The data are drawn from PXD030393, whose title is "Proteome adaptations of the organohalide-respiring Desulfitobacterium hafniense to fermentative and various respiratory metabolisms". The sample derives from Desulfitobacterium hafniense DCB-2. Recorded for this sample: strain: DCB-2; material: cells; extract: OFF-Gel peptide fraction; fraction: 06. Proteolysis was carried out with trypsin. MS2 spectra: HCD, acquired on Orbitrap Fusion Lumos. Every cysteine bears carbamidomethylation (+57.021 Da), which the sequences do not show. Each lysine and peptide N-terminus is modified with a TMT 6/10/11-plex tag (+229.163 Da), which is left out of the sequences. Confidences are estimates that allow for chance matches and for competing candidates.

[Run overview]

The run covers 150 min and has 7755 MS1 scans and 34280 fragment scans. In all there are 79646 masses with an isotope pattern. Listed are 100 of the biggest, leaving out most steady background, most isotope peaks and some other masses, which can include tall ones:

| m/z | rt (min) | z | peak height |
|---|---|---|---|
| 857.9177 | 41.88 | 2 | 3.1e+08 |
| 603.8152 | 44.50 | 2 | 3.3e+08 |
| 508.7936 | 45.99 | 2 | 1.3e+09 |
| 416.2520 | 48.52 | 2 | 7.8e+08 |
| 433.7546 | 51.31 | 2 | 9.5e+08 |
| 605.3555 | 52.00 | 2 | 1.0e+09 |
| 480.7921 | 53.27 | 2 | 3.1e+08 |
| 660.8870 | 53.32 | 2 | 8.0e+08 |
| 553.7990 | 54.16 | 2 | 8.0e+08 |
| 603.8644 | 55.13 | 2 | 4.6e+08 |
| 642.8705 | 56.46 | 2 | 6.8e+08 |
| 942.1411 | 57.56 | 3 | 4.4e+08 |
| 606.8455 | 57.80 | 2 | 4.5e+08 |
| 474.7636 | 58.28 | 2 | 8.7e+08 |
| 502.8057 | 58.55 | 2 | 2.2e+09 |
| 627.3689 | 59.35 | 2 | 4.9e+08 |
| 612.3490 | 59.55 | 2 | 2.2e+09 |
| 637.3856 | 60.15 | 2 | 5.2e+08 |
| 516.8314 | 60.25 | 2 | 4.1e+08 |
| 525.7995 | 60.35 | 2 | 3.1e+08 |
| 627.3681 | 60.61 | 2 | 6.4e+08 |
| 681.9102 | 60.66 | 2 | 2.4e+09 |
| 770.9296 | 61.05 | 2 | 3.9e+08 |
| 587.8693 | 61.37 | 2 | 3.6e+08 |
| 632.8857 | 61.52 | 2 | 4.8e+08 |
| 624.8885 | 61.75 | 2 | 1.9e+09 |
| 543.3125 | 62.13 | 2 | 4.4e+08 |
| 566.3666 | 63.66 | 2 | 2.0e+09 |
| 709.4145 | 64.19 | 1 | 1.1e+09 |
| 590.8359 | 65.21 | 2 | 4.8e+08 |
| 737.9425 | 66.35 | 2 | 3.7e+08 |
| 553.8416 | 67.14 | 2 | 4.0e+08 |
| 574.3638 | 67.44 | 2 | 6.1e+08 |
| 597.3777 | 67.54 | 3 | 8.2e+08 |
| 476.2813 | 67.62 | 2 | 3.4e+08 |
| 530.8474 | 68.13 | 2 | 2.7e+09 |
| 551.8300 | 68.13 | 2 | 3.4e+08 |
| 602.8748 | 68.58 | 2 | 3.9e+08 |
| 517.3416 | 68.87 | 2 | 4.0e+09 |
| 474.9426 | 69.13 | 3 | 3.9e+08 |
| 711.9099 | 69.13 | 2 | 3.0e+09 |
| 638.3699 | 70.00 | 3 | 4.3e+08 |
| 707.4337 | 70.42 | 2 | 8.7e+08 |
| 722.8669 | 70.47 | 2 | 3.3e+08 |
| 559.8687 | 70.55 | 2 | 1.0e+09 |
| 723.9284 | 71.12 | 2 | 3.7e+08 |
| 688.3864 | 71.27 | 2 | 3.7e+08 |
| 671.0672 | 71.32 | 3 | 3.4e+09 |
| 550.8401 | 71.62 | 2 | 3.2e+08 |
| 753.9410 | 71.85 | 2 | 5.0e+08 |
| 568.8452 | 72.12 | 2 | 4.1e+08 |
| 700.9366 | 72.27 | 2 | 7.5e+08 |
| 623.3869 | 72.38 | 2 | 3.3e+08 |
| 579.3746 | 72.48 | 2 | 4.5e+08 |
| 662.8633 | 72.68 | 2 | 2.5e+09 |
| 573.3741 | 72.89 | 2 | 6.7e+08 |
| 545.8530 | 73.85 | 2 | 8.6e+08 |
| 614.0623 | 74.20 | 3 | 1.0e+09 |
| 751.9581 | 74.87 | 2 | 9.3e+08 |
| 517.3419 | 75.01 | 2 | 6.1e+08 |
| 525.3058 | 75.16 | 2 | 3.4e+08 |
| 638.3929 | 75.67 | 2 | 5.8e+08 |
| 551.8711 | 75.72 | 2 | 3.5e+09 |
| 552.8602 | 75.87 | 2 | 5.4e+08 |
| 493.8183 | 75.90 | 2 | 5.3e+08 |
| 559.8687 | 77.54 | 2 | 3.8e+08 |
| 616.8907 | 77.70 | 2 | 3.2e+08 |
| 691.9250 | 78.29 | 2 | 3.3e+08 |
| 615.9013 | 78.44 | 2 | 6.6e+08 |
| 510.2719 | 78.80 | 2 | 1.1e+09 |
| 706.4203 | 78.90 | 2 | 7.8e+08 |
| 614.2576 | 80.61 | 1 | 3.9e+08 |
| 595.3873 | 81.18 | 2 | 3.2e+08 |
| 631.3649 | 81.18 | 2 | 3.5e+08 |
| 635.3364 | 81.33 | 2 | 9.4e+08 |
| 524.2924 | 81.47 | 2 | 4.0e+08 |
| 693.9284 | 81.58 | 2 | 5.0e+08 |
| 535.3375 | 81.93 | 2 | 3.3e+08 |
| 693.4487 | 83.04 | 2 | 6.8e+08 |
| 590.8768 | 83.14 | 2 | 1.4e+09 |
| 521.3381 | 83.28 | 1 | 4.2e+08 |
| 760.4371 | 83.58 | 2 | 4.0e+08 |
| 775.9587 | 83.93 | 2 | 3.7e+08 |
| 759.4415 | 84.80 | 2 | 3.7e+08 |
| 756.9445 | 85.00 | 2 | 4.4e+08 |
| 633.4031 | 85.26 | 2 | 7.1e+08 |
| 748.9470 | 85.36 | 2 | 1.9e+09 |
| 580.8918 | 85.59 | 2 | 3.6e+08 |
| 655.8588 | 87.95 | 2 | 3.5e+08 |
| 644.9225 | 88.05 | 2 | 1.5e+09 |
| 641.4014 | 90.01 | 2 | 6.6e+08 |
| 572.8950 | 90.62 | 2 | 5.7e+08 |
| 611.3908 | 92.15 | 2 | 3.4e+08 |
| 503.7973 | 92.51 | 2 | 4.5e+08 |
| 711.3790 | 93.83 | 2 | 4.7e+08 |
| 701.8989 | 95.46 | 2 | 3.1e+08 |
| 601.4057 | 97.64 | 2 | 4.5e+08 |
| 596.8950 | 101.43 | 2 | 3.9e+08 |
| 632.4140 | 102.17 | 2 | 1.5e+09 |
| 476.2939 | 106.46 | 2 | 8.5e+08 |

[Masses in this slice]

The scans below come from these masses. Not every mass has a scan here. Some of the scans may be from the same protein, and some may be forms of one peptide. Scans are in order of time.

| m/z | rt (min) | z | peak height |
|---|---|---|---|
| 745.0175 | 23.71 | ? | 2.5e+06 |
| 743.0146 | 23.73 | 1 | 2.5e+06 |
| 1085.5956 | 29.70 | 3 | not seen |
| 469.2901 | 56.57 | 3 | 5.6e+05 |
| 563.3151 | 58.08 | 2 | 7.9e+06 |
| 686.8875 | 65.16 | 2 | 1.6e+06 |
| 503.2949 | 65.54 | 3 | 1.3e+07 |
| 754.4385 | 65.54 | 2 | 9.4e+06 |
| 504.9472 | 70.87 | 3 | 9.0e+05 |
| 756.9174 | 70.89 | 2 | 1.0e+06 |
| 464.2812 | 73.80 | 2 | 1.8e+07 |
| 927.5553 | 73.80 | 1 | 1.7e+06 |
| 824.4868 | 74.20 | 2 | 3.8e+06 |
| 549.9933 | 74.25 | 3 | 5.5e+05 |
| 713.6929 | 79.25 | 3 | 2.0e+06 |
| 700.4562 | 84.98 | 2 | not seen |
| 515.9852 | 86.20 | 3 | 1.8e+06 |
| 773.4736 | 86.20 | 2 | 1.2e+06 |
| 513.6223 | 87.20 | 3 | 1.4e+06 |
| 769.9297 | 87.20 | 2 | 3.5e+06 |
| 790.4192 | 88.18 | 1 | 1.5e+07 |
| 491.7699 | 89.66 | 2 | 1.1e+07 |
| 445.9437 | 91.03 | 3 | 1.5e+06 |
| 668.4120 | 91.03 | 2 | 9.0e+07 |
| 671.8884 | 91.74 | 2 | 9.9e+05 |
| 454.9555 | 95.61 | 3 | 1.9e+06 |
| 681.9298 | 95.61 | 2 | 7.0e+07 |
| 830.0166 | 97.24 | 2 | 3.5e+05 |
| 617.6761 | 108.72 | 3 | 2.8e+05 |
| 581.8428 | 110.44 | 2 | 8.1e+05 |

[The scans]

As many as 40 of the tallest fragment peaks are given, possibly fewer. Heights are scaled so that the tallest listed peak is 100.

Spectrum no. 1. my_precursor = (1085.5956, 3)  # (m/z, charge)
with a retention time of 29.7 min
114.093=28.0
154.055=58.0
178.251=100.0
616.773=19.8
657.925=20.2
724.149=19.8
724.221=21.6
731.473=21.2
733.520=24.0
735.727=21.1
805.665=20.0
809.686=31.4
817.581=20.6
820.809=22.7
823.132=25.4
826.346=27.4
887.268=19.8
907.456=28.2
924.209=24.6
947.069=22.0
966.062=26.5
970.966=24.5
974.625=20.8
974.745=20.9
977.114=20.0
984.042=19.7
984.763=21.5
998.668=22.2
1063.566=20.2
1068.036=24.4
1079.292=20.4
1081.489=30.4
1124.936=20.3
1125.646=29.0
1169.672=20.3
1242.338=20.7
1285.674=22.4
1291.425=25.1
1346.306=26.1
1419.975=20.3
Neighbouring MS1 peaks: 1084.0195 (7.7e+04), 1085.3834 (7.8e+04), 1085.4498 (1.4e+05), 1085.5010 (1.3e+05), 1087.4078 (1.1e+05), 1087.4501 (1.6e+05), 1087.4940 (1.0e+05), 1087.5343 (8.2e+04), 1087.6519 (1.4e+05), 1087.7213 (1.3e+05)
Putative peptide: unknown

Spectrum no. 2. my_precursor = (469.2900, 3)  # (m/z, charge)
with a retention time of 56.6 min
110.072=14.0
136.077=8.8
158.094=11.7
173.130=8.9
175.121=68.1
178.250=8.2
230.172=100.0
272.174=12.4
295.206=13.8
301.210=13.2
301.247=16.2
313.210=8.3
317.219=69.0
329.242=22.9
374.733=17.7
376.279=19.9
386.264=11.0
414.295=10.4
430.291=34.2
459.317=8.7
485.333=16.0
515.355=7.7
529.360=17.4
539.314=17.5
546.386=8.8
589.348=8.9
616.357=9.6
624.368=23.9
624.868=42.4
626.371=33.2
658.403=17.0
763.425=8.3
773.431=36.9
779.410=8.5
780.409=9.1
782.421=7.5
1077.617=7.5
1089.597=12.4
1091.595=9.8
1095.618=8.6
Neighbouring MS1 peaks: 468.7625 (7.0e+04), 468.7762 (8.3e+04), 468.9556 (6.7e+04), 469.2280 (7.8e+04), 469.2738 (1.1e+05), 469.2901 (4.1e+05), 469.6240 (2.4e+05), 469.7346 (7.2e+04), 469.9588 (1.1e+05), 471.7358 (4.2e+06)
Putative peptide: VTVEDTKR
Match probability: 99%
Assignments:
110.072=14.0 (?)
136.077=8.8 (?)
158.094=11.7 (y1-17)
173.130=8.9 (?)
175.121=68.1 (y1)
178.250=8.2 (?)
230.172=100.0 (whole tag)
272.174=12.4 (?)
295.206=13.8 (?)
301.210=13.2 (?)
301.247=16.2 (a1)
313.210=8.3 (?)
317.219=69.0 (y3(2+))
329.242=22.9 (b1)
374.733=17.7 (y4(2+))
376.279=19.9 (?)
386.264=11.0 (?)
414.295=10.4 (?)
430.291=34.2 (b2)
459.317=8.7 (int(TK))
485.333=16.0 (?)
515.355=7.7 (y2-17)
529.360=17.4 (b3)
539.314=17.5 (y7(2+))
546.386=8.8 (?)
589.348=8.9 (?)
616.357=9.6 (?)
624.368=23.9 (?)
624.868=42.4 (?)
626.371=33.2 (?)
658.403=17.0 (b4)
763.425=8.3 (?)
773.431=36.9 (b5)
779.410=8.5 (?)
780.409=9.1 (?)
782.421=7.5 (?)
1077.617=7.5 (y7)
1089.597=12.4 (?)
1091.595=9.8 (?)
1095.618=8.6 (?)

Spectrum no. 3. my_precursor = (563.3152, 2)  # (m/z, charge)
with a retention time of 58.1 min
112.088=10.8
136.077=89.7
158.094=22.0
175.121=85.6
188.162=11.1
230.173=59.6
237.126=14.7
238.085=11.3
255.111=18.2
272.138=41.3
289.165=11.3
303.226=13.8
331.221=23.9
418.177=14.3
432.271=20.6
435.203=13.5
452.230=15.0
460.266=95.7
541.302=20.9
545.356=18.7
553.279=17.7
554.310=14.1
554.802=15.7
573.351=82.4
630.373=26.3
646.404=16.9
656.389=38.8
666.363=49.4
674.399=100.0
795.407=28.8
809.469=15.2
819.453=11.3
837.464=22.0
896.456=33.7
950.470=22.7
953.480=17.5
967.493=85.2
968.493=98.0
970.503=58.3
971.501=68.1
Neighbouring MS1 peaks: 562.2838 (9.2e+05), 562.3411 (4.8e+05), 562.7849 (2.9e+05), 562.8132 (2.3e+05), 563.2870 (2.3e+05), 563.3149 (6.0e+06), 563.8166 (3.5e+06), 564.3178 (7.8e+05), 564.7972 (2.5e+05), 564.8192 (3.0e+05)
Putative peptide: TELTYNR
Match probability: 99%
Assignments:
112.088=10.8 (imm R-17)
136.077=89.7 (imm Y)
158.094=22.0 (y1-17)
175.121=85.6 (y1)
188.162=11.1 (?)
230.173=59.6 (whole tag)
237.126=14.7 (?)
238.085=11.3 (?)
255.111=18.2 (?)
272.138=41.3 (y2-17)
289.165=11.3 (y2)
303.226=13.8 (a1)
331.221=23.9 (b1)
418.177=14.3 (?)
432.271=20.6 (a2)
435.203=13.5 (y3-17)
452.230=15.0 (y3)
460.266=95.7 (b2)
541.302=20.9 (?)
545.356=18.7 (a3)
553.279=17.7 (y4)
554.310=14.1 (precursor-18(2+))
554.802=15.7 (precursor-17(2+))
573.351=82.4 (b3)
630.373=26.3 (?)
646.404=16.9 (a4)
656.389=38.8 (b4-18)
666.363=49.4 (y5)
674.399=100.0 (b4)
795.407=28.8 (y6)
809.469=15.2 (a5)
819.453=11.3 (b5-18)
837.464=22.0 (b5)
896.456=33.7 (?)
950.470=22.7 (?)
953.480=17.5 (?)
967.493=85.2 (?)
968.493=98.0 (?)
970.503=58.3 (?)
971.501=68.1 (?)

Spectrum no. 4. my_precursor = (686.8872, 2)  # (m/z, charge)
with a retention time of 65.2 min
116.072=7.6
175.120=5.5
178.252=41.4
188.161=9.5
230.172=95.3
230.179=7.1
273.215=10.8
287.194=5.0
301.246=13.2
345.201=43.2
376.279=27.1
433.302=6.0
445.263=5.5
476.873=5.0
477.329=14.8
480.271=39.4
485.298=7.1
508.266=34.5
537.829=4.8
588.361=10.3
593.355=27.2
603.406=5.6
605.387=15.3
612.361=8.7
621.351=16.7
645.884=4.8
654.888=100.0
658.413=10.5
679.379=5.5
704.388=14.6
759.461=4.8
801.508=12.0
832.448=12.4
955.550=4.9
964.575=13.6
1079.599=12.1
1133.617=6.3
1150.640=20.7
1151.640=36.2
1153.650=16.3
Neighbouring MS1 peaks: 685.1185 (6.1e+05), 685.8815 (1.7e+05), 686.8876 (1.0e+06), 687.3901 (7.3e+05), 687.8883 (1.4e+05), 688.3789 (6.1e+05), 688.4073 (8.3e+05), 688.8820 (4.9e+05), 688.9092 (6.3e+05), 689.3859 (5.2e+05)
Putative peptide: DYIM[Oxidation]QTK
Match probability: 85%
Could also be: other 15%
Assignments:
116.072=7.6 (?)
175.120=5.5 (?)
178.252=41.4 (?)
188.161=9.5 (?)
230.172=95.3 (whole tag)
230.179=7.1 (?)
273.215=10.8 (?)
287.194=5.0 (?)
301.246=13.2 (?)
345.201=43.2 (b1)
376.279=27.1 (y1)
433.302=6.0 (?)
445.263=5.5 (?)
476.873=5.0 (?)
477.329=14.8 (y2)
480.271=39.4 (a2)
485.298=7.1 (?)
508.266=34.5 (b2)
537.829=4.8 (?)
588.361=10.3 (y3-17)
593.355=27.2 (a3)
603.406=5.6 (?)
605.387=15.3 (y3)
612.361=8.7 (?)
621.351=16.7 (b3)
645.884=4.8 (?)
654.888=100.0 (precursor-64(2+))
658.413=10.5 (?)
679.379=5.5 (?)
704.388=14.6 (b4-64)
759.461=4.8 (?)
801.508=12.0 (y5-64)
832.448=12.4 (b5-64)
955.550=4.9 (?)
964.575=13.6 (y6-64)
1079.599=12.1 (?)
1133.617=6.3 (?)
1150.640=20.7 (?)
1151.640=36.2 (?)
1153.650=16.3 (?)

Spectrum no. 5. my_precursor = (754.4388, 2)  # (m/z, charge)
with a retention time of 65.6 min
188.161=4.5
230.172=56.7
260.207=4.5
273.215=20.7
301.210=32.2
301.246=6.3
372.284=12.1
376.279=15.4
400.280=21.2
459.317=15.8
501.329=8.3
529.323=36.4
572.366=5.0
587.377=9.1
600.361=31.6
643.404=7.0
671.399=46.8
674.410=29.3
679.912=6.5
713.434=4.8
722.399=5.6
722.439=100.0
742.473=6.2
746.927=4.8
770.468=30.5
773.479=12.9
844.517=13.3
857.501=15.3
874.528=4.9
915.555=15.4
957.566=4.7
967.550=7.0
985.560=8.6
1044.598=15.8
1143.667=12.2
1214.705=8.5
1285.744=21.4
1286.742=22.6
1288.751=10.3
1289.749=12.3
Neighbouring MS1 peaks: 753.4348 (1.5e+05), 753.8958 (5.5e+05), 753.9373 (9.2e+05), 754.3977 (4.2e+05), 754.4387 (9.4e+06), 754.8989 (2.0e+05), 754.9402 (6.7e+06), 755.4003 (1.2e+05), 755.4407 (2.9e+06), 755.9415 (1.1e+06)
Putative peptide: AVEAAVSQM[Oxidation]K
Match probability: 99%
Assignments:
188.161=4.5 (?)
230.172=56.7 (whole tag)
260.207=4.5 (?)
273.215=20.7 (a1)
301.210=32.2 (b1)
301.246=6.3 (?)
372.284=12.1 (a2)
376.279=15.4 (y1)
400.280=21.2 (b2)
459.317=15.8 (y2-64)
501.329=8.3 (a3)
529.323=36.4 (b3)
572.366=5.0 (a4)
587.377=9.1 (y3-64)
600.361=31.6 (b4)
643.404=7.0 (a5)
671.399=46.8 (b5)
674.410=29.3 (y4-64)
679.912=6.5 (?)
713.434=4.8 (?)
722.399=5.6 (?)
722.439=100.0 (precursor-64(2+))
742.473=6.2 (a6)
746.927=4.8 (?)
770.468=30.5 (b6)
773.479=12.9 (y5-64)
844.517=13.3 (y6-64)
857.501=15.3 (b7)
874.528=4.9 (?)
915.555=15.4 (y7-64)
957.566=4.7 (a8)
967.550=7.0 (b8-18)
985.560=8.6 (b8)
1044.598=15.8 (y8-64)
1143.667=12.2 (y9-64)
1214.705=8.5 (?)
1285.744=21.4 (?)
1286.742=22.6 (?)
1288.751=10.3 (?)
1289.749=12.3 (?)

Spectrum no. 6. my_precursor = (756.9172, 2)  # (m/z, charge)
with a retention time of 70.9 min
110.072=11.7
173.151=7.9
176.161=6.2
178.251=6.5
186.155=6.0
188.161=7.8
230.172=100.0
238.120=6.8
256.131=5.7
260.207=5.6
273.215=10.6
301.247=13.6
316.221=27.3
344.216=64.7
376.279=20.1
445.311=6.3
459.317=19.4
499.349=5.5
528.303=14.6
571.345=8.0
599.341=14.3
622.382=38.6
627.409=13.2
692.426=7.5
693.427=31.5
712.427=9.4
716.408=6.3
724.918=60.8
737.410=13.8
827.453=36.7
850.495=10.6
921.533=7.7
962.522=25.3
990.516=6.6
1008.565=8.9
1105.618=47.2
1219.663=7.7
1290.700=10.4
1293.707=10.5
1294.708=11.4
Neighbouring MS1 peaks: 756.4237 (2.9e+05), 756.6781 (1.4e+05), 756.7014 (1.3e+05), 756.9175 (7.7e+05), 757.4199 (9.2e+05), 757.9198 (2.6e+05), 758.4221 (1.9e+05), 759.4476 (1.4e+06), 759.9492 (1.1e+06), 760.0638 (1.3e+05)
Putative peptide: NPSALDYM[Oxidation]K
Match probability: 99%
Assignments:
110.072=11.7 (?)
173.151=7.9 (?)
176.161=6.2 (?)
178.251=6.5 (?)
186.155=6.0 (?)
188.161=7.8 (?)
230.172=100.0 (whole tag)
238.120=6.8 (int(PSA-18))
256.131=5.7 (int(PSA))
260.207=5.6 (?)
273.215=10.6 (?)
301.247=13.6 (?)
316.221=27.3 (a1)
344.216=64.7 (b1)
376.279=20.1 (y1)
445.311=6.3 (?)
459.317=19.4 (y2-64)
499.349=5.5 (?)
528.303=14.6 (b3)
571.345=8.0 (a4)
599.341=14.3 (b4)
622.382=38.6 (y3-64)
627.409=13.2 (?)
692.426=7.5 (?)
693.427=31.5 (?)
712.427=9.4 (b5)
716.408=6.3 (?)
724.918=60.8 (precursor-64(2+))
737.410=13.8 (y4-64)
827.453=36.7 (b6)
850.495=10.6 (y5-64)
921.533=7.7 (y6-64)
962.522=25.3 (a7)
990.516=6.6 (b7)
1008.565=8.9 (y7-64)
1105.618=47.2 (y8-64)
1219.663=7.7 (?)
1290.700=10.4 (?)
1293.707=10.5 (?)
1294.708=11.4 (?)

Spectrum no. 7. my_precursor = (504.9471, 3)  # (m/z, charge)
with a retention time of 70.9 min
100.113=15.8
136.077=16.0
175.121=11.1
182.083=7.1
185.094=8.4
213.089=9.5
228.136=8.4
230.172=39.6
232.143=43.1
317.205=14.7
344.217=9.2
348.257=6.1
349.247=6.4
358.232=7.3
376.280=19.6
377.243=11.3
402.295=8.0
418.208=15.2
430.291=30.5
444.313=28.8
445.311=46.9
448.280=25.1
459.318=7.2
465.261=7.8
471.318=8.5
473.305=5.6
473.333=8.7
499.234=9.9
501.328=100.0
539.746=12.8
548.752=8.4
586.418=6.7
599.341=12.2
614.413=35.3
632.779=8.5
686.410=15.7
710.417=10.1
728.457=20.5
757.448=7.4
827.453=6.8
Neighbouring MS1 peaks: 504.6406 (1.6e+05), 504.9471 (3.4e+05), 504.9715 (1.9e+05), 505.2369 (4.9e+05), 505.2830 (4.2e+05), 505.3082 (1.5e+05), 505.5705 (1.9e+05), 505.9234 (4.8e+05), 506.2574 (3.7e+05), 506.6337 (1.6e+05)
The same neutral mass as scan 6, at another charge and at about the same time. Shared peaks include scan 6's b1, b4, b6 and y1.
Putative peptide: NPSALDYM[Oxidation]K
Match probability: 90%
Assignments:
100.113=15.8 (?)
136.077=16.0 (imm Y)
175.121=11.1 (?)
182.083=7.1 (?)
185.094=8.4 (?)
213.089=9.5 (?)
228.136=8.4 (?)
230.172=39.6 (whole tag)
232.143=43.1 (?)
317.205=14.7 (?)
344.217=9.2 (b1)
348.257=6.1 (?)
349.247=6.4 (?)
358.232=7.3 (?)
376.280=19.6 (y1)
377.243=11.3 (?)
402.295=8.0 (?)
418.208=15.2 (?)
430.291=30.5 (?)
444.313=28.8 (?)
445.311=46.9 (?)
448.280=25.1 (?)
459.318=7.2 (?)
465.261=7.8 (?)
471.318=8.5 (?)
473.305=5.6 (?)
473.333=8.7 (?)
499.234=9.9 (?)
501.328=100.0 (?)
539.746=12.8 (?)
548.752=8.4 (?)
586.418=6.7 (?)
599.341=12.2 (b4)
614.413=35.3 (?)
632.779=8.5 (?)
686.410=15.7 (?)
710.417=10.1 (?)
728.457=20.5 (?)
757.448=7.4 (?)
827.453=6.8 (b6)

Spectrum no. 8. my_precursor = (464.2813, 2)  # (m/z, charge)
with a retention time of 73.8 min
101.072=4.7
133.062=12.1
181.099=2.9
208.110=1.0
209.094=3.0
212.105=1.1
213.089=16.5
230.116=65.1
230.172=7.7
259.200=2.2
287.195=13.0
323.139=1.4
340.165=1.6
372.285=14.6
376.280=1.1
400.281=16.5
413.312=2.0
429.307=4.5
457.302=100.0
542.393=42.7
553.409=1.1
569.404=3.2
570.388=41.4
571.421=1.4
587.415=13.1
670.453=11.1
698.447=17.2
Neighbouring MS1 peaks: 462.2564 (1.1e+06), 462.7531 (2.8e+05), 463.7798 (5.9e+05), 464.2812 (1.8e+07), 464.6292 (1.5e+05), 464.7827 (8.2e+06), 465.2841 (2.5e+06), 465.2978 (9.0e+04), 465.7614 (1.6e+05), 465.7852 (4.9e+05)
Putative peptide: GIGIQPN
Match probability: 99%
Assignments:
101.072=4.7 (imm Q)
133.062=12.1 (y1)
181.099=2.9 (?)
208.110=1.0 (?)
209.094=3.0 (?)
212.105=1.1 (y2-18)
213.089=16.5 (y2-17)
230.116=65.1 (y2)
230.172=7.7 (whole tag)
259.200=2.2 (a1)
287.195=13.0 (b1)
323.139=1.4 (?)
340.165=1.6 (y3-18)
372.285=14.6 (a2)
376.280=1.1 (?)
400.281=16.5 (b2)
413.312=2.0 (?)
429.307=4.5 (a3)
457.302=100.0 (b3)
542.393=42.7 (a4)
553.409=1.1 (?)
569.404=3.2 (?)
570.388=41.4 (b4)
571.421=1.4 (?)
587.415=13.1 (?)
670.453=11.1 (a5)
698.447=17.2 (b5)

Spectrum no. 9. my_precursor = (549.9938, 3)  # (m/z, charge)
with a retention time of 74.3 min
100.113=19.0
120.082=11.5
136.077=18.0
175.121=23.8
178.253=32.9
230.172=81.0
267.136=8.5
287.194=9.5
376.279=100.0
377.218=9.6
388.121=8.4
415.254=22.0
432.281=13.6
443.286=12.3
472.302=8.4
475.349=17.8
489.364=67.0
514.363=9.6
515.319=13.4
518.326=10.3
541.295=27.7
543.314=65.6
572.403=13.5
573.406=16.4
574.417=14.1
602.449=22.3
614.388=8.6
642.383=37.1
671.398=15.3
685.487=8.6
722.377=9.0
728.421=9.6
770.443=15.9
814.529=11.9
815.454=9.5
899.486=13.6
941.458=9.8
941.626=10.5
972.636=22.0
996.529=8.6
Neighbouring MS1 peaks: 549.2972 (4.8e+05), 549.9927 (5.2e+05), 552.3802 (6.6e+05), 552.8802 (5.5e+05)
Putative peptide: GQQVQEM[Oxidation]ILK
Match probability: 99%
Assignments:
100.113=19.0 (?)
120.082=11.5 (?)
136.077=18.0 (?)
175.121=23.8 (?)
178.253=32.9 (?)
230.172=81.0 (whole tag)
267.136=8.5 (?)
287.194=9.5 (b1)
376.279=100.0 (y1)
377.218=9.6 (?)
388.121=8.4 (?)
415.254=22.0 (b2)
432.281=13.6 (?)
443.286=12.3 (?)
472.302=8.4 (?)
475.349=17.8 (?)
489.364=67.0 (y2)
514.363=9.6 (?)
515.319=13.4 (a3)
518.326=10.3 (?)
541.295=27.7 (?)
543.314=65.6 (b3)
572.403=13.5 (?)
573.406=16.4 (?)
574.417=14.1 (?)
602.449=22.3 (y3)
614.388=8.6 (a4)
642.383=37.1 (b4)
671.398=15.3 (?)
685.487=8.6 (y4-64)
722.377=9.0 (?)
728.421=9.6 (?)
770.443=15.9 (b5)
814.529=11.9 (y5-64)
815.454=9.5 (?)
899.486=13.6 (b6)
941.458=9.8 (?)
941.626=10.5 (?)
972.636=22.0 (?)
996.529=8.6 (?)

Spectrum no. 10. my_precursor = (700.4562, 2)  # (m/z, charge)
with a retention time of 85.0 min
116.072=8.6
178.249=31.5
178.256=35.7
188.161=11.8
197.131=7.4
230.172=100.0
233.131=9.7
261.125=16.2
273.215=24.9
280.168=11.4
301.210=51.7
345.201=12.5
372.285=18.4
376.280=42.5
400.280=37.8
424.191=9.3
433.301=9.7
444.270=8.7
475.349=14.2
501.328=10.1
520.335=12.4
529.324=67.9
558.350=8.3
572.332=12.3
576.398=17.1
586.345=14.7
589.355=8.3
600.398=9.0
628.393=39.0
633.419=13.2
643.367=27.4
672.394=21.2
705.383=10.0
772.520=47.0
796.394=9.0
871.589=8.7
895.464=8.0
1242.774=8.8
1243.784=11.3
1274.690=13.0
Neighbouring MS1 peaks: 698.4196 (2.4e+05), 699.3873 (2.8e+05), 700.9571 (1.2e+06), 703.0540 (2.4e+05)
Putative peptide: AVEVPVTVK
Match probability: 99%
Assignments:
116.072=8.6 (?)
178.249=31.5 (?)
178.256=35.7 (?)
188.161=11.8 (?)
197.131=7.4 (int(VP))
230.172=100.0 (whole tag)
233.131=9.7 (?)
261.125=16.2 (?)
273.215=24.9 (a1)
280.168=11.4 (?)
301.210=51.7 (b1)
345.201=12.5 (?)
372.285=18.4 (a2)
376.280=42.5 (y1)
400.280=37.8 (b2)
424.191=9.3 (?)
433.301=9.7 (?)
444.270=8.7 (?)
475.349=14.2 (y2)
501.328=10.1 (a3)
520.335=12.4 (?)
529.324=67.9 (b3)
558.350=8.3 (?)
572.332=12.3 (?)
576.398=17.1 (y3)
586.345=14.7 (?)
589.355=8.3 (?)
600.398=9.0 (a4)
628.393=39.0 (b4)
633.419=13.2 (?)
643.367=27.4 (?)
672.394=21.2 (?)
705.383=10.0 (?)
772.520=47.0 (y5)
796.394=9.0 (?)
871.589=8.7 (y6)
895.464=8.0 (?)
1242.774=8.8 (?)
1243.784=11.3 (?)
1274.690=13.0 (?)

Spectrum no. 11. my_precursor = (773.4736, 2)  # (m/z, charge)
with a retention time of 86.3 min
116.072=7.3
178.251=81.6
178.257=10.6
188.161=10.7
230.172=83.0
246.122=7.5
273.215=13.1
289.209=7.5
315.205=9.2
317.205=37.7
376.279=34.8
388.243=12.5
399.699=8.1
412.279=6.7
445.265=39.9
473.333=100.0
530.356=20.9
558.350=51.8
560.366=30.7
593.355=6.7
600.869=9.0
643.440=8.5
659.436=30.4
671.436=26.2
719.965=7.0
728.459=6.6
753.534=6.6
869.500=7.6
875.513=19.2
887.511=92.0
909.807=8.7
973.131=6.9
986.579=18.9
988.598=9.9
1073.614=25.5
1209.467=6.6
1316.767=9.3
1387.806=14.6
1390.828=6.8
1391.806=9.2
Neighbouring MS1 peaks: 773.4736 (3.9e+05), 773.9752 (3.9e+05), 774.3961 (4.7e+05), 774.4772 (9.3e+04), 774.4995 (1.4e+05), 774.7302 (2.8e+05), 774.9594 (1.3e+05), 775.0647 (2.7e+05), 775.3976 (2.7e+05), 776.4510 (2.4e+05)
Putative peptide: SAGLLTDVSPK
Match probability: 99%
Assignments:
116.072=7.3 (?)
178.251=81.6 (?)
178.257=10.6 (?)
188.161=10.7 (?)
230.172=83.0 (whole tag)
246.122=7.5 (?)
273.215=13.1 (?)
289.209=7.5 (a1)
315.205=9.2 (?)
317.205=37.7 (b1)
376.279=34.8 (y1)
388.243=12.5 (b2)
399.699=8.1 (?)
412.279=6.7 (?)
445.265=39.9 (b3)
473.333=100.0 (y2)
530.356=20.9 (a4)
558.350=51.8 (b4)
560.366=30.7 (y3)
593.355=6.7 (?)
600.869=9.0 (?)
643.440=8.5 (a5)
659.436=30.4 (y4)
671.436=26.2 (b5)
719.965=7.0 (?)
728.459=6.6 (?)
753.534=6.6 (?)
869.500=7.6 (b7-18)
875.513=19.2 (y6)
887.511=92.0 (b7)
909.807=8.7 (?)
973.131=6.9 (?)
986.579=18.9 (b8)
988.598=9.9 (y7)
1073.614=25.5 (b9)
1209.467=6.6 (?)
1316.767=9.3 (?)
1387.806=14.6 (?)
1390.828=6.8 (?)
1391.806=9.2 (?)

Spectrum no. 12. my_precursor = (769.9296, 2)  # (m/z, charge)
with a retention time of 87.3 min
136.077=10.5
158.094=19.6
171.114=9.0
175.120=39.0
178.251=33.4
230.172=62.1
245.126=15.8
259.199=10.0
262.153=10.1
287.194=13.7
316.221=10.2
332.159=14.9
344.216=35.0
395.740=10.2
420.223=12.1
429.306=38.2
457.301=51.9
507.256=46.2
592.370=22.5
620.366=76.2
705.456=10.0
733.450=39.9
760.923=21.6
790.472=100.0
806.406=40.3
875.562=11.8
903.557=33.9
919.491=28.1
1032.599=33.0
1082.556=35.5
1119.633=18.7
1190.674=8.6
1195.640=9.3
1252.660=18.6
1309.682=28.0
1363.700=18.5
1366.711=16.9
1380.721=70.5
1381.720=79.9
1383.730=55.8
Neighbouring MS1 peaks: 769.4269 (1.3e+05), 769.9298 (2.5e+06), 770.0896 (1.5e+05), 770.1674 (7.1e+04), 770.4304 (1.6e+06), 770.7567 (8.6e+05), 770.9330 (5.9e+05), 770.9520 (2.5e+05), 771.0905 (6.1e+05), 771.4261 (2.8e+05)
Putative peptide: GGLYLGLESASSR
Match probability: 99%
Assignments:
136.077=10.5 (imm Y)
158.094=19.6 (y1-17)
171.114=9.0 (int(GL))
175.120=39.0 (y1)
178.251=33.4 (?)
230.172=62.1 (whole tag)
245.126=15.8 (y2-17)
259.199=10.0 (a1)
262.153=10.1 (y2)
287.194=13.7 (b1)
316.221=10.2 (a2)
332.159=14.9 (y3-17)
344.216=35.0 (b2)
395.740=10.2 (?)
420.223=12.1 (y4)
429.306=38.2 (a3)
457.301=51.9 (b3)
507.256=46.2 (y5)
592.370=22.5 (a4)
620.366=76.2 (b4)
705.456=10.0 (a5)
733.450=39.9 (b5)
760.923=21.6 (precursor-18(2+))
790.472=100.0 (b6)
806.406=40.3 (y8)
875.562=11.8 (a7)
903.557=33.9 (b7)
919.491=28.1 (y9)
1032.599=33.0 (b8)
1082.556=35.5 (y10)
1119.633=18.7 (b9)
1190.674=8.6 (b10)
1195.640=9.3 (y11)
1252.660=18.6 (y12)
1309.682=28.0 (?)
1363.700=18.5 (?)
1366.711=16.9 (?)
1380.721=70.5 (?)
1381.720=79.9 (?)
1383.730=55.8 (?)

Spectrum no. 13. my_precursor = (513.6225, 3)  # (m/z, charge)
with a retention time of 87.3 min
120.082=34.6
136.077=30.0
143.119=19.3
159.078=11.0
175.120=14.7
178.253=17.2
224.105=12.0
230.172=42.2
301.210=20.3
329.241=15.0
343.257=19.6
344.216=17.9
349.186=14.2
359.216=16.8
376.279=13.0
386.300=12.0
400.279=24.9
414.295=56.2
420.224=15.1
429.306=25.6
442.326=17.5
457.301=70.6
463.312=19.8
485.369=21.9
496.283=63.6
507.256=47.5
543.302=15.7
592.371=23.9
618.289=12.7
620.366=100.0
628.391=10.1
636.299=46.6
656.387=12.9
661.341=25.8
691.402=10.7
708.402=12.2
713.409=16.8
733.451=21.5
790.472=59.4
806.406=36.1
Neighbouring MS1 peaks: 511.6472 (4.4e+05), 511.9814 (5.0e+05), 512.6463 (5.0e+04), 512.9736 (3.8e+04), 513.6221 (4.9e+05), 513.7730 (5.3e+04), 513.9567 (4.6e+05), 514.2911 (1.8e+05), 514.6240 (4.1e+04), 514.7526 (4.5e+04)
Same neutral mass as scan 12, in a different charge state and at about the same time. Recurring here: that scan's b3, b4, b5, b6, y1, y4, y5 and y8.
Putative peptide: GGLYLGLESASSR
Match probability: 99%
Assignments:
120.082=34.6 (?)
136.077=30.0 (imm Y)
143.119=19.3 (?)
159.078=11.0 (int(SA))
175.120=14.7 (y1)
178.253=17.2 (?)
224.105=12.0 (?)
230.172=42.2 (whole tag)
301.210=20.3 (?)
329.241=15.0 (?)
343.257=19.6 (?)
344.216=17.9 (b2)
349.186=14.2 (y3)
359.216=16.8 (?)
376.279=13.0 (?)
386.300=12.0 (?)
400.279=24.9 (?)
414.295=56.2 (?)
420.224=15.1 (y4)
429.306=25.6 (a3)
442.326=17.5 (?)
457.301=70.6 (b3)
463.312=19.8 (?)
485.369=21.9 (?)
496.283=63.6 (?)
507.256=47.5 (y5)
543.302=15.7 (?)
592.371=23.9 (a4)
618.289=12.7 (y6-18)
620.366=100.0 (b4)
628.391=10.1 (?)
636.299=46.6 (y6)
656.387=12.9 (?)
661.341=25.8 (?)
691.402=10.7 (?)
708.402=12.2 (?)
713.409=16.8 (?)
733.451=21.5 (b5)
790.472=59.4 (b6)
806.406=36.1 (y8)

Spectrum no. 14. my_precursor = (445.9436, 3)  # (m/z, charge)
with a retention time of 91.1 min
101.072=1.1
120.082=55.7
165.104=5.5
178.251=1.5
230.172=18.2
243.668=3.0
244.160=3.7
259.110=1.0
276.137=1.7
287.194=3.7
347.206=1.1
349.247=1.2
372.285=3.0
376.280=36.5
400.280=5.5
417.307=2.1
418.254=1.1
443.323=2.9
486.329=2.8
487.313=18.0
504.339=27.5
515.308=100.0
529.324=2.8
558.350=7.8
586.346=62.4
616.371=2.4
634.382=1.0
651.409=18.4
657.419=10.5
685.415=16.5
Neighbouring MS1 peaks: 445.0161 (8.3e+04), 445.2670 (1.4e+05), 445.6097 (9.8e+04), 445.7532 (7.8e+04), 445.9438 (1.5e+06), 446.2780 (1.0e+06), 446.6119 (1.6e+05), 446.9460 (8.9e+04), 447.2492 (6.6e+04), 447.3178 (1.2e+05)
Putative peptide: GLDAVFQK
Match probability: 99%
Assignments:
101.072=1.1 (imm Q)
120.082=55.7 (imm F)
165.104=5.5 (?)
178.251=1.5 (?)
230.172=18.2 (whole tag)
243.668=3.0 (?)
244.160=3.7 (y2-17(2+))
259.110=1.0 (?)
276.137=1.7 (int(FQ))
287.194=3.7 (b1)
347.206=1.1 (?)
349.247=1.2 (?)
372.285=3.0 (a2)
376.280=36.5 (y1)
400.280=5.5 (b2)
417.307=2.1 (?)
418.254=1.1 (?)
443.323=2.9 (?)
486.329=2.8 (y2-18)
487.313=18.0 (a3)
504.339=27.5 (y2)
515.308=100.0 (b3)
529.324=2.8 (?)
558.350=7.8 (a4)
586.346=62.4 (b4)
616.371=2.4 (?)
634.382=1.0 (y3-17)
651.409=18.4 (y3)
657.419=10.5 (a5)
685.415=16.5 (b5)

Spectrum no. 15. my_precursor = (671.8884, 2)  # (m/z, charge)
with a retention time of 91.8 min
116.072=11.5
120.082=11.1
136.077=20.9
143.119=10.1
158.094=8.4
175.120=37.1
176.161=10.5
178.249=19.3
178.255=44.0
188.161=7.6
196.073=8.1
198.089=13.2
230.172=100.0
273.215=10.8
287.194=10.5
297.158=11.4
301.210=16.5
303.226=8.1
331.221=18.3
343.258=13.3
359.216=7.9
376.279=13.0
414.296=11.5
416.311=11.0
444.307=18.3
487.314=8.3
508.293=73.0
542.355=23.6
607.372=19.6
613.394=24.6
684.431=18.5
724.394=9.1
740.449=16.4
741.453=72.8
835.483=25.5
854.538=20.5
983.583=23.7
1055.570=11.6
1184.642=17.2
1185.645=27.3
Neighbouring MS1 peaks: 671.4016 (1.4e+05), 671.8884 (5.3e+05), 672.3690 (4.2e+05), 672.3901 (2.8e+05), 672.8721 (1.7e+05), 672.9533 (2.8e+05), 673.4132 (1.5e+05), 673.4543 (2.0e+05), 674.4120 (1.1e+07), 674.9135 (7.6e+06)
Putative peptide: TIYLDYGIR
Match probability: 85%
Could also be: other 15%
Assignments:
116.072=11.5 (?)
120.082=11.1 (?)
136.077=20.9 (imm Y)
143.119=10.1 (?)
158.094=8.4 (y1-17)
175.120=37.1 (y1)
176.161=10.5 (?)
178.249=19.3 (?)
178.255=44.0 (?)
188.161=7.6 (?)
196.073=8.1 (?)
198.089=13.2 (?)
230.172=100.0 (whole tag)
273.215=10.8 (?)
287.194=10.5 (?)
297.158=11.4 (?)
301.210=16.5 (?)
303.226=8.1 (a1)
331.221=18.3 (b1)
343.258=13.3 (?)
359.216=7.9 (?)
376.279=13.0 (?)
414.296=11.5 (?)
416.311=11.0 (a2)
444.307=18.3 (b2)
487.314=8.3 (?)
508.293=73.0 (y4)
542.355=23.6 (?)
607.372=19.6 (b3)
613.394=24.6 (?)
684.431=18.5 (?)
724.394=9.1 (?)
740.449=16.4 (?)
741.453=72.8 (?)
835.483=25.5 (b5)
854.538=20.5 (?)
983.583=23.7 (?)
1055.570=11.6 (b7)
1184.642=17.2 (?)
1185.645=27.3 (?)

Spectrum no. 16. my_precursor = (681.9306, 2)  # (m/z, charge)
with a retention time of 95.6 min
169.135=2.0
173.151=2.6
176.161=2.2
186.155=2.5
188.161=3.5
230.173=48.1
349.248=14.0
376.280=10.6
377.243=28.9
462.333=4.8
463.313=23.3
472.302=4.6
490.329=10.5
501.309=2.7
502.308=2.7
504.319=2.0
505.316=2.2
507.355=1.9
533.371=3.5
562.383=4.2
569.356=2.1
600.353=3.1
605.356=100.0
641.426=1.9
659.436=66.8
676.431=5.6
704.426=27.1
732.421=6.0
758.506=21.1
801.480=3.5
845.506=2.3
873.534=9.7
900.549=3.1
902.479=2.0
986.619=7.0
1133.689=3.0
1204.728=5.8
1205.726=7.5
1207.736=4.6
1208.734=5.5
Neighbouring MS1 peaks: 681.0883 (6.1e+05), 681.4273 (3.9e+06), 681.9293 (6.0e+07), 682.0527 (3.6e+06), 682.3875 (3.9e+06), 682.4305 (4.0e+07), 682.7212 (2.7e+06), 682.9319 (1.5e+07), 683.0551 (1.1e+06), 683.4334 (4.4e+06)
Putative peptide: FIDVPVSK
Match probability: 99%
Assignments:
169.135=2.0 (?)
173.151=2.6 (?)
176.161=2.2 (?)
186.155=2.5 (?)
188.161=3.5 (?)
230.173=48.1 (whole tag)
349.248=14.0 (a1)
376.280=10.6 (y1)
377.243=28.9 (b1)
462.333=4.8 (a2)
463.313=23.3 (y2)
472.302=4.6 (?)
490.329=10.5 (b2)
501.309=2.7 (?)
502.308=2.7 (?)
504.319=2.0 (?)
505.316=2.2 (?)
507.355=1.9 (?)
533.371=3.5 (?)
562.383=4.2 (y3)
569.356=2.1 (?)
600.353=3.1 (?)
605.356=100.0 (b3)
641.426=1.9 (y4-18)
659.436=66.8 (y4)
676.431=5.6 (a4)
704.426=27.1 (b4)
732.421=6.0 (?)
758.506=21.1 (y5)
801.480=3.5 (b5)
845.506=2.3 (?)
873.534=9.7 (y6)
900.549=3.1 (b6)
902.479=2.0 (?)
986.619=7.0 (y7)
1133.689=3.0 (?)
1204.728=5.8 (?)
1205.726=7.5 (?)
1207.736=4.6 (?)
1208.734=5.5 (?)

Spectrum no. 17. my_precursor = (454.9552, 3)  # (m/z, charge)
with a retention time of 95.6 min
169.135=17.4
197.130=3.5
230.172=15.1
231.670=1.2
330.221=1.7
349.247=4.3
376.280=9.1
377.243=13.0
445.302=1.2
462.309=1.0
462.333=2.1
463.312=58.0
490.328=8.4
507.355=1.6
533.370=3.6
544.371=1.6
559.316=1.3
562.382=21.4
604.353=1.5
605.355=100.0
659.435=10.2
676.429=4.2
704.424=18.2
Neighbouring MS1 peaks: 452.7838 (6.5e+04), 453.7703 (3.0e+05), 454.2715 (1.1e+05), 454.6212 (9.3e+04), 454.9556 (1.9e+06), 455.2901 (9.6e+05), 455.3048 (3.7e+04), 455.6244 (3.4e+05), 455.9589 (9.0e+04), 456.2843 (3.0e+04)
Same neutral mass as scan 16, at another charge and at about the same time. Shared peaks include that scan's b1, b2, b3, b4, y1, y2, y3 and y4.
Putative peptide: FIDVPVSK
Match probability: 99%
Assignments:
169.135=17.4 (int(VP-28))
197.130=3.5 (int(VP))
230.172=15.1 (whole tag)
231.670=1.2 (?)
330.221=1.7 (y4(2+))
349.247=4.3 (a1)
376.280=9.1 (y1)
377.243=13.0 (b1)
445.302=1.2 (y2-18)
462.309=1.0 (?)
462.333=2.1 (a2)
463.312=58.0 (y2)
490.328=8.4 (b2)
507.355=1.6 (?)
533.370=3.6 (?)
544.371=1.6 (y3-18)
559.316=1.3 (?)
562.382=21.4 (y3)
604.353=1.5 (?)
605.355=100.0 (b3)
659.435=10.2 (y4)
676.429=4.2 (a4)
704.424=18.2 (b4)

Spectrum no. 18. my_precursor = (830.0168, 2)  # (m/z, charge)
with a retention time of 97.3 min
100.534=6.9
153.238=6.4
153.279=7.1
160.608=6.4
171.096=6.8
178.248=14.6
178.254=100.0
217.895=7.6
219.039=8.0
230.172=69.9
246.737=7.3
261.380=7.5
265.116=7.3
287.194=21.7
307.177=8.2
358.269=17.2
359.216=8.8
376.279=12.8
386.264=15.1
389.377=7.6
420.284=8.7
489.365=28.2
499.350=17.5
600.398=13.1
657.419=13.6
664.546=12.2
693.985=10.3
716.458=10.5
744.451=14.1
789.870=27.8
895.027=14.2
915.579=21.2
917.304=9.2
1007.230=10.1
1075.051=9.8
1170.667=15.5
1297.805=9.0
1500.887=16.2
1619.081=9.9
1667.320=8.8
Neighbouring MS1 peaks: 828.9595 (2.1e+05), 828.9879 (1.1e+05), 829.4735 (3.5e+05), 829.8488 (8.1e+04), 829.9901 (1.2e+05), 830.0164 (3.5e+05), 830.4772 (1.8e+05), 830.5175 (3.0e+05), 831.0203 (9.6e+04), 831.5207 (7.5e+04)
Putative peptide: GVLTGSPITDLK
Match probability: 98%
Assignments:
100.534=6.9 (?)
153.238=6.4 (?)
153.279=7.1 (?)
160.608=6.4 (?)
171.096=6.8 (?)
178.248=14.6 (?)
178.254=100.0 (?)
217.895=7.6 (?)
219.039=8.0 (?)
230.172=69.9 (whole tag)
246.737=7.3 (?)
261.380=7.5 (?)
265.116=7.3 (?)
287.194=21.7 (b1)
307.177=8.2 (?)
358.269=17.2 (a2)
359.216=8.8 (?)
376.279=12.8 (y1)
386.264=15.1 (b2)
389.377=7.6 (?)
420.284=8.7 (?)
489.365=28.2 (y2)
499.350=17.5 (b3)
600.398=13.1 (b4)
657.419=13.6 (b5)
664.546=12.2 (?)
693.985=10.3 (?)
716.458=10.5 (a6)
744.451=14.1 (b6)
789.870=27.8 (?)
895.027=14.2 (?)
915.579=21.2 (y6)
917.304=9.2 (?)
1007.230=10.1 (?)
1075.051=9.8 (?)
1170.667=15.5 (b10)
1297.805=9.0 (?)
1500.887=16.2 (?)
1619.081=9.9 (?)
1667.320=8.8 (?)

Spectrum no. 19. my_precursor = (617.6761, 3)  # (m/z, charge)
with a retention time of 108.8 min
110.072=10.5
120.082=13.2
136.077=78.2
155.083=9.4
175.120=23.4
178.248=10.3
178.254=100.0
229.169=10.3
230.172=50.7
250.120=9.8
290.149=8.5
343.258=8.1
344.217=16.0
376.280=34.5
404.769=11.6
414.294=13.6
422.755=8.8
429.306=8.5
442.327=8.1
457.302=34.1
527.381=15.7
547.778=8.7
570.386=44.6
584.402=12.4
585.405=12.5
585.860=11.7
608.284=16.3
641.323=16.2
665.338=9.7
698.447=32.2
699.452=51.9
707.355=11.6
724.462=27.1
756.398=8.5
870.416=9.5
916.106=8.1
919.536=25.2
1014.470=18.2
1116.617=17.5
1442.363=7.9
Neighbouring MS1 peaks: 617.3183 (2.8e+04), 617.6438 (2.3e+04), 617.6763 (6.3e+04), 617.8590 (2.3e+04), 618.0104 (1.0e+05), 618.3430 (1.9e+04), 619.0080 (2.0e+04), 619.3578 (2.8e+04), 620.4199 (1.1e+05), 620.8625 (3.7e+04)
Putative peptide: NLLPGLGSYVQW[Trp->Kynurenin]DR
Match probability: 90%
Assignments:
110.072=10.5 (?)
120.082=13.2 (?)
136.077=78.2 (imm Y)
155.083=9.4 (?)
175.120=23.4 (y1)
178.248=10.3 (?)
178.254=100.0 (?)
229.169=10.3 (?)
230.172=50.7 (whole tag)
250.120=9.8 (?)
290.149=8.5 (y2)
343.258=8.1 (?)
344.217=16.0 (b1)
376.280=34.5 (?)
404.769=11.6 (?)
414.294=13.6 (?)
422.755=8.8 (?)
429.306=8.5 (a2)
442.327=8.1 (?)
457.302=34.1 (b2)
527.381=15.7 (?)
547.778=8.7 (?)
570.386=44.6 (b3)
584.402=12.4 (?)
585.405=12.5 (?)
585.860=11.7 (?)
608.284=16.3 (y4)
641.323=16.2 (y11(2+))
665.338=9.7 (?)
698.447=32.2 (?)
699.452=51.9 (?)
707.355=11.6 (y5)
724.462=27.1 (b5)
756.398=8.5 (?)
870.416=9.5 (y6)
916.106=8.1 (?)
919.536=25.2 (?)
1014.470=18.2 (y8)
1116.617=17.5 (?)
1442.363=7.9 (?)

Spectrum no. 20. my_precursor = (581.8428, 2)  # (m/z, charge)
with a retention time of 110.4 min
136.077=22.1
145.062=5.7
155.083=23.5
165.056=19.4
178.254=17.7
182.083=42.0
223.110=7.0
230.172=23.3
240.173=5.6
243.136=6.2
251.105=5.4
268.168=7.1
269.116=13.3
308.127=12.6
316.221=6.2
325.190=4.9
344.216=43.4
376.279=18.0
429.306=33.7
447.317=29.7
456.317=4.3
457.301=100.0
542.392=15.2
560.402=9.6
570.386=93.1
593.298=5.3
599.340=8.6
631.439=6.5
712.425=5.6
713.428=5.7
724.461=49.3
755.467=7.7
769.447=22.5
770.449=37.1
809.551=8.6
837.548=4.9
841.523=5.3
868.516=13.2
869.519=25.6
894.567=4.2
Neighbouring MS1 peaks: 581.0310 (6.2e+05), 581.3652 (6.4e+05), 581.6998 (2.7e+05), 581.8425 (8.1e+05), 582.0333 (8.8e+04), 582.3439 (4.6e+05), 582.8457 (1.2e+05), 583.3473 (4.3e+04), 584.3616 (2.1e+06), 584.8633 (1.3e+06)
Relative to scan 19, the neutral mass is about 688.34 Da lighter. Recurring here: scan 19's b1, b2, b3 and b5. Moved by the same mass: that scan's y6 to 182.08 (y1 here).
Putative peptide: NLLPGLGSY
Match probability: 99%
Assignments:
136.077=22.1 (imm Y)
145.062=5.7 (int(GS))
155.083=23.5 (int(PG))
165.056=19.4 (?)
178.254=17.7 (?)
182.083=42.0 (y1)
223.110=7.0 (?)
230.172=23.3 (whole tag)
240.173=5.6 (?)
243.136=6.2 (?)
251.105=5.4 (y2-18)
268.168=7.1 (int(LPG))
269.116=13.3 (y2)
308.127=12.6 (y3-18)
316.221=6.2 (a1)
325.190=4.9 (int(PGLG))
344.216=43.4 (b1)
376.279=18.0 (?)
429.306=33.7 (a2)
447.317=29.7 (?)
456.317=4.3 (?)
457.301=100.0 (b2)
542.392=15.2 (a3)
560.402=9.6 (?)
570.386=93.1 (b3)
593.298=5.3 (y6)
599.340=8.6 (?)
631.439=6.5 (?)
712.425=5.6 (?)
713.428=5.7 (?)
724.461=49.3 (b5)
755.467=7.7 (?)
769.447=22.5 (?)
770.449=37.1 (?)
809.551=8.6 (a6)
837.548=4.9 (b6)
841.523=5.3 (?)
868.516=13.2 (?)
869.519=25.6 (?)
894.567=4.2 (b7)

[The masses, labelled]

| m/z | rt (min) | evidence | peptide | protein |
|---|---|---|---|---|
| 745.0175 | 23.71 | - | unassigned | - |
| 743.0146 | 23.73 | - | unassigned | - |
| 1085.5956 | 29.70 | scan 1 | unassigned | - |
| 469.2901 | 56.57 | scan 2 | VTVEDTKR | Peptidase M16 domain protein (B8FQZ7) |
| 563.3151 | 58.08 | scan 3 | TELTYNR | Peptidase M16 domain protein (B8FQZ7) |
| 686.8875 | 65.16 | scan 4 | DYIM[Oxidation]QTK | tRNA-dihydrouridine synthase (B8FZE6) |
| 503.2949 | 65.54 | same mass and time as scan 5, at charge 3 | AVEAAVSQM[Oxidation]K | Methyl-accepting chemotaxis sensory transducer (B8G2B1) |
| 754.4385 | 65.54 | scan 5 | AVEAAVSQM[Oxidation]K | Methyl-accepting chemotaxis sensory transducer (B8G2B1) |
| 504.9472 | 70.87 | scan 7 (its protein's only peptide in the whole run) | NPSALDYM[Oxidation]K | CRISPR-associated exonuclease Cas4 (B8FSL0) (rests on one peptide) |
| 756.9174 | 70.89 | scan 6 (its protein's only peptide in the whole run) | NPSALDYM[Oxidation]K | CRISPR-associated exonuclease Cas4 (B8FSL0) (rests on one peptide) |
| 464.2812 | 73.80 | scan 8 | GIGIQPN | pyrG |
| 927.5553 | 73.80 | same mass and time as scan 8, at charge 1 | GIGIQPN | pyrG |
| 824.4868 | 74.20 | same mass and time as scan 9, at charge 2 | GQQVQEM[Oxidation]ILK | Peptidase M16 domain protein (B8FQZ7) |
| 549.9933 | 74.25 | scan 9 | GQQVQEM[Oxidation]ILK | Peptidase M16 domain protein (B8FQZ7) |
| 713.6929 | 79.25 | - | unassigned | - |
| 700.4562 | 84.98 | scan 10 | AVEVPVTVK | tRNA-dihydrouridine synthase (B8FZE6) |
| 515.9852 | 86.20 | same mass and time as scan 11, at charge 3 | SAGLLTDVSPK | Diacylglycerol kinase catalytic region (B8FTI7) |
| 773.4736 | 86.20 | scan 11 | SAGLLTDVSPK | Diacylglycerol kinase catalytic region (B8FTI7) |
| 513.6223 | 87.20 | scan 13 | GGLYLGLESASSR | Peptidase M16 domain protein (B8FQZ7) |
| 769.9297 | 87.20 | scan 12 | GGLYLGLESASSR | Peptidase M16 domain protein (B8FQZ7) |
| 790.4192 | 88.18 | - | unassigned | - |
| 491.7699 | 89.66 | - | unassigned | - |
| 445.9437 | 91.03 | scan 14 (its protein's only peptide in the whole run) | GLDAVFQK | Protein-export membrane protein SecG (B8FXV8) (rests on one peptide) |
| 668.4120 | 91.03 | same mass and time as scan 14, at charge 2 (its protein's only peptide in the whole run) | GLDAVFQK | Protein-export membrane protein SecG (B8FXV8) (rests on one peptide) |
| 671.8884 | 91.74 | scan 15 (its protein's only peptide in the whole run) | TIYLDYGIR | ABC-type phosphate transport system periplasmic component-like protein (B8FZA7) (rests on one peptide) |
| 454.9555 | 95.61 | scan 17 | FIDVPVSK | pyrG |
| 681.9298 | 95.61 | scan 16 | FIDVPVSK | pyrG |
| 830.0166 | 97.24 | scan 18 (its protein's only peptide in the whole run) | GVLTGSPITDLK | Small GTP-binding protein (B8FSP2) (rests on one peptide) |
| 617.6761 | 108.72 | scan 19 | NLLPGLGSYVQW[Trp->Kynurenin]DR | aroC |
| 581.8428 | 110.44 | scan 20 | NLLPGLGSY | aroC |

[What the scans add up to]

- Scans 2, 3, 9, 12 and 13: 4 peptides of Peptidase M16 domain protein (Dhaf_3667, B8FQZ7). These scans cover residues 222-231, 341-353, 360-366 and 380-387 of its 424 residues.
- Scans 4 and 10: 2 peptides of tRNA-dihydrouridine synthase (Dhaf_0161, B8FZE6). These scans cover residues 131-139 and 298-304 of its 321 residues.
- Scans 8, 16 and 17: 2 peptides of CTP synthase (pyrG, Q24MK9). These scans cover residues 78-85 and 201-207 of its 532 residues.
- Scans 19 and 20: 2 peptides of Chorismate synthase (aroC, B8FQ92). These scans cover residues 218-231 of its 382 residues.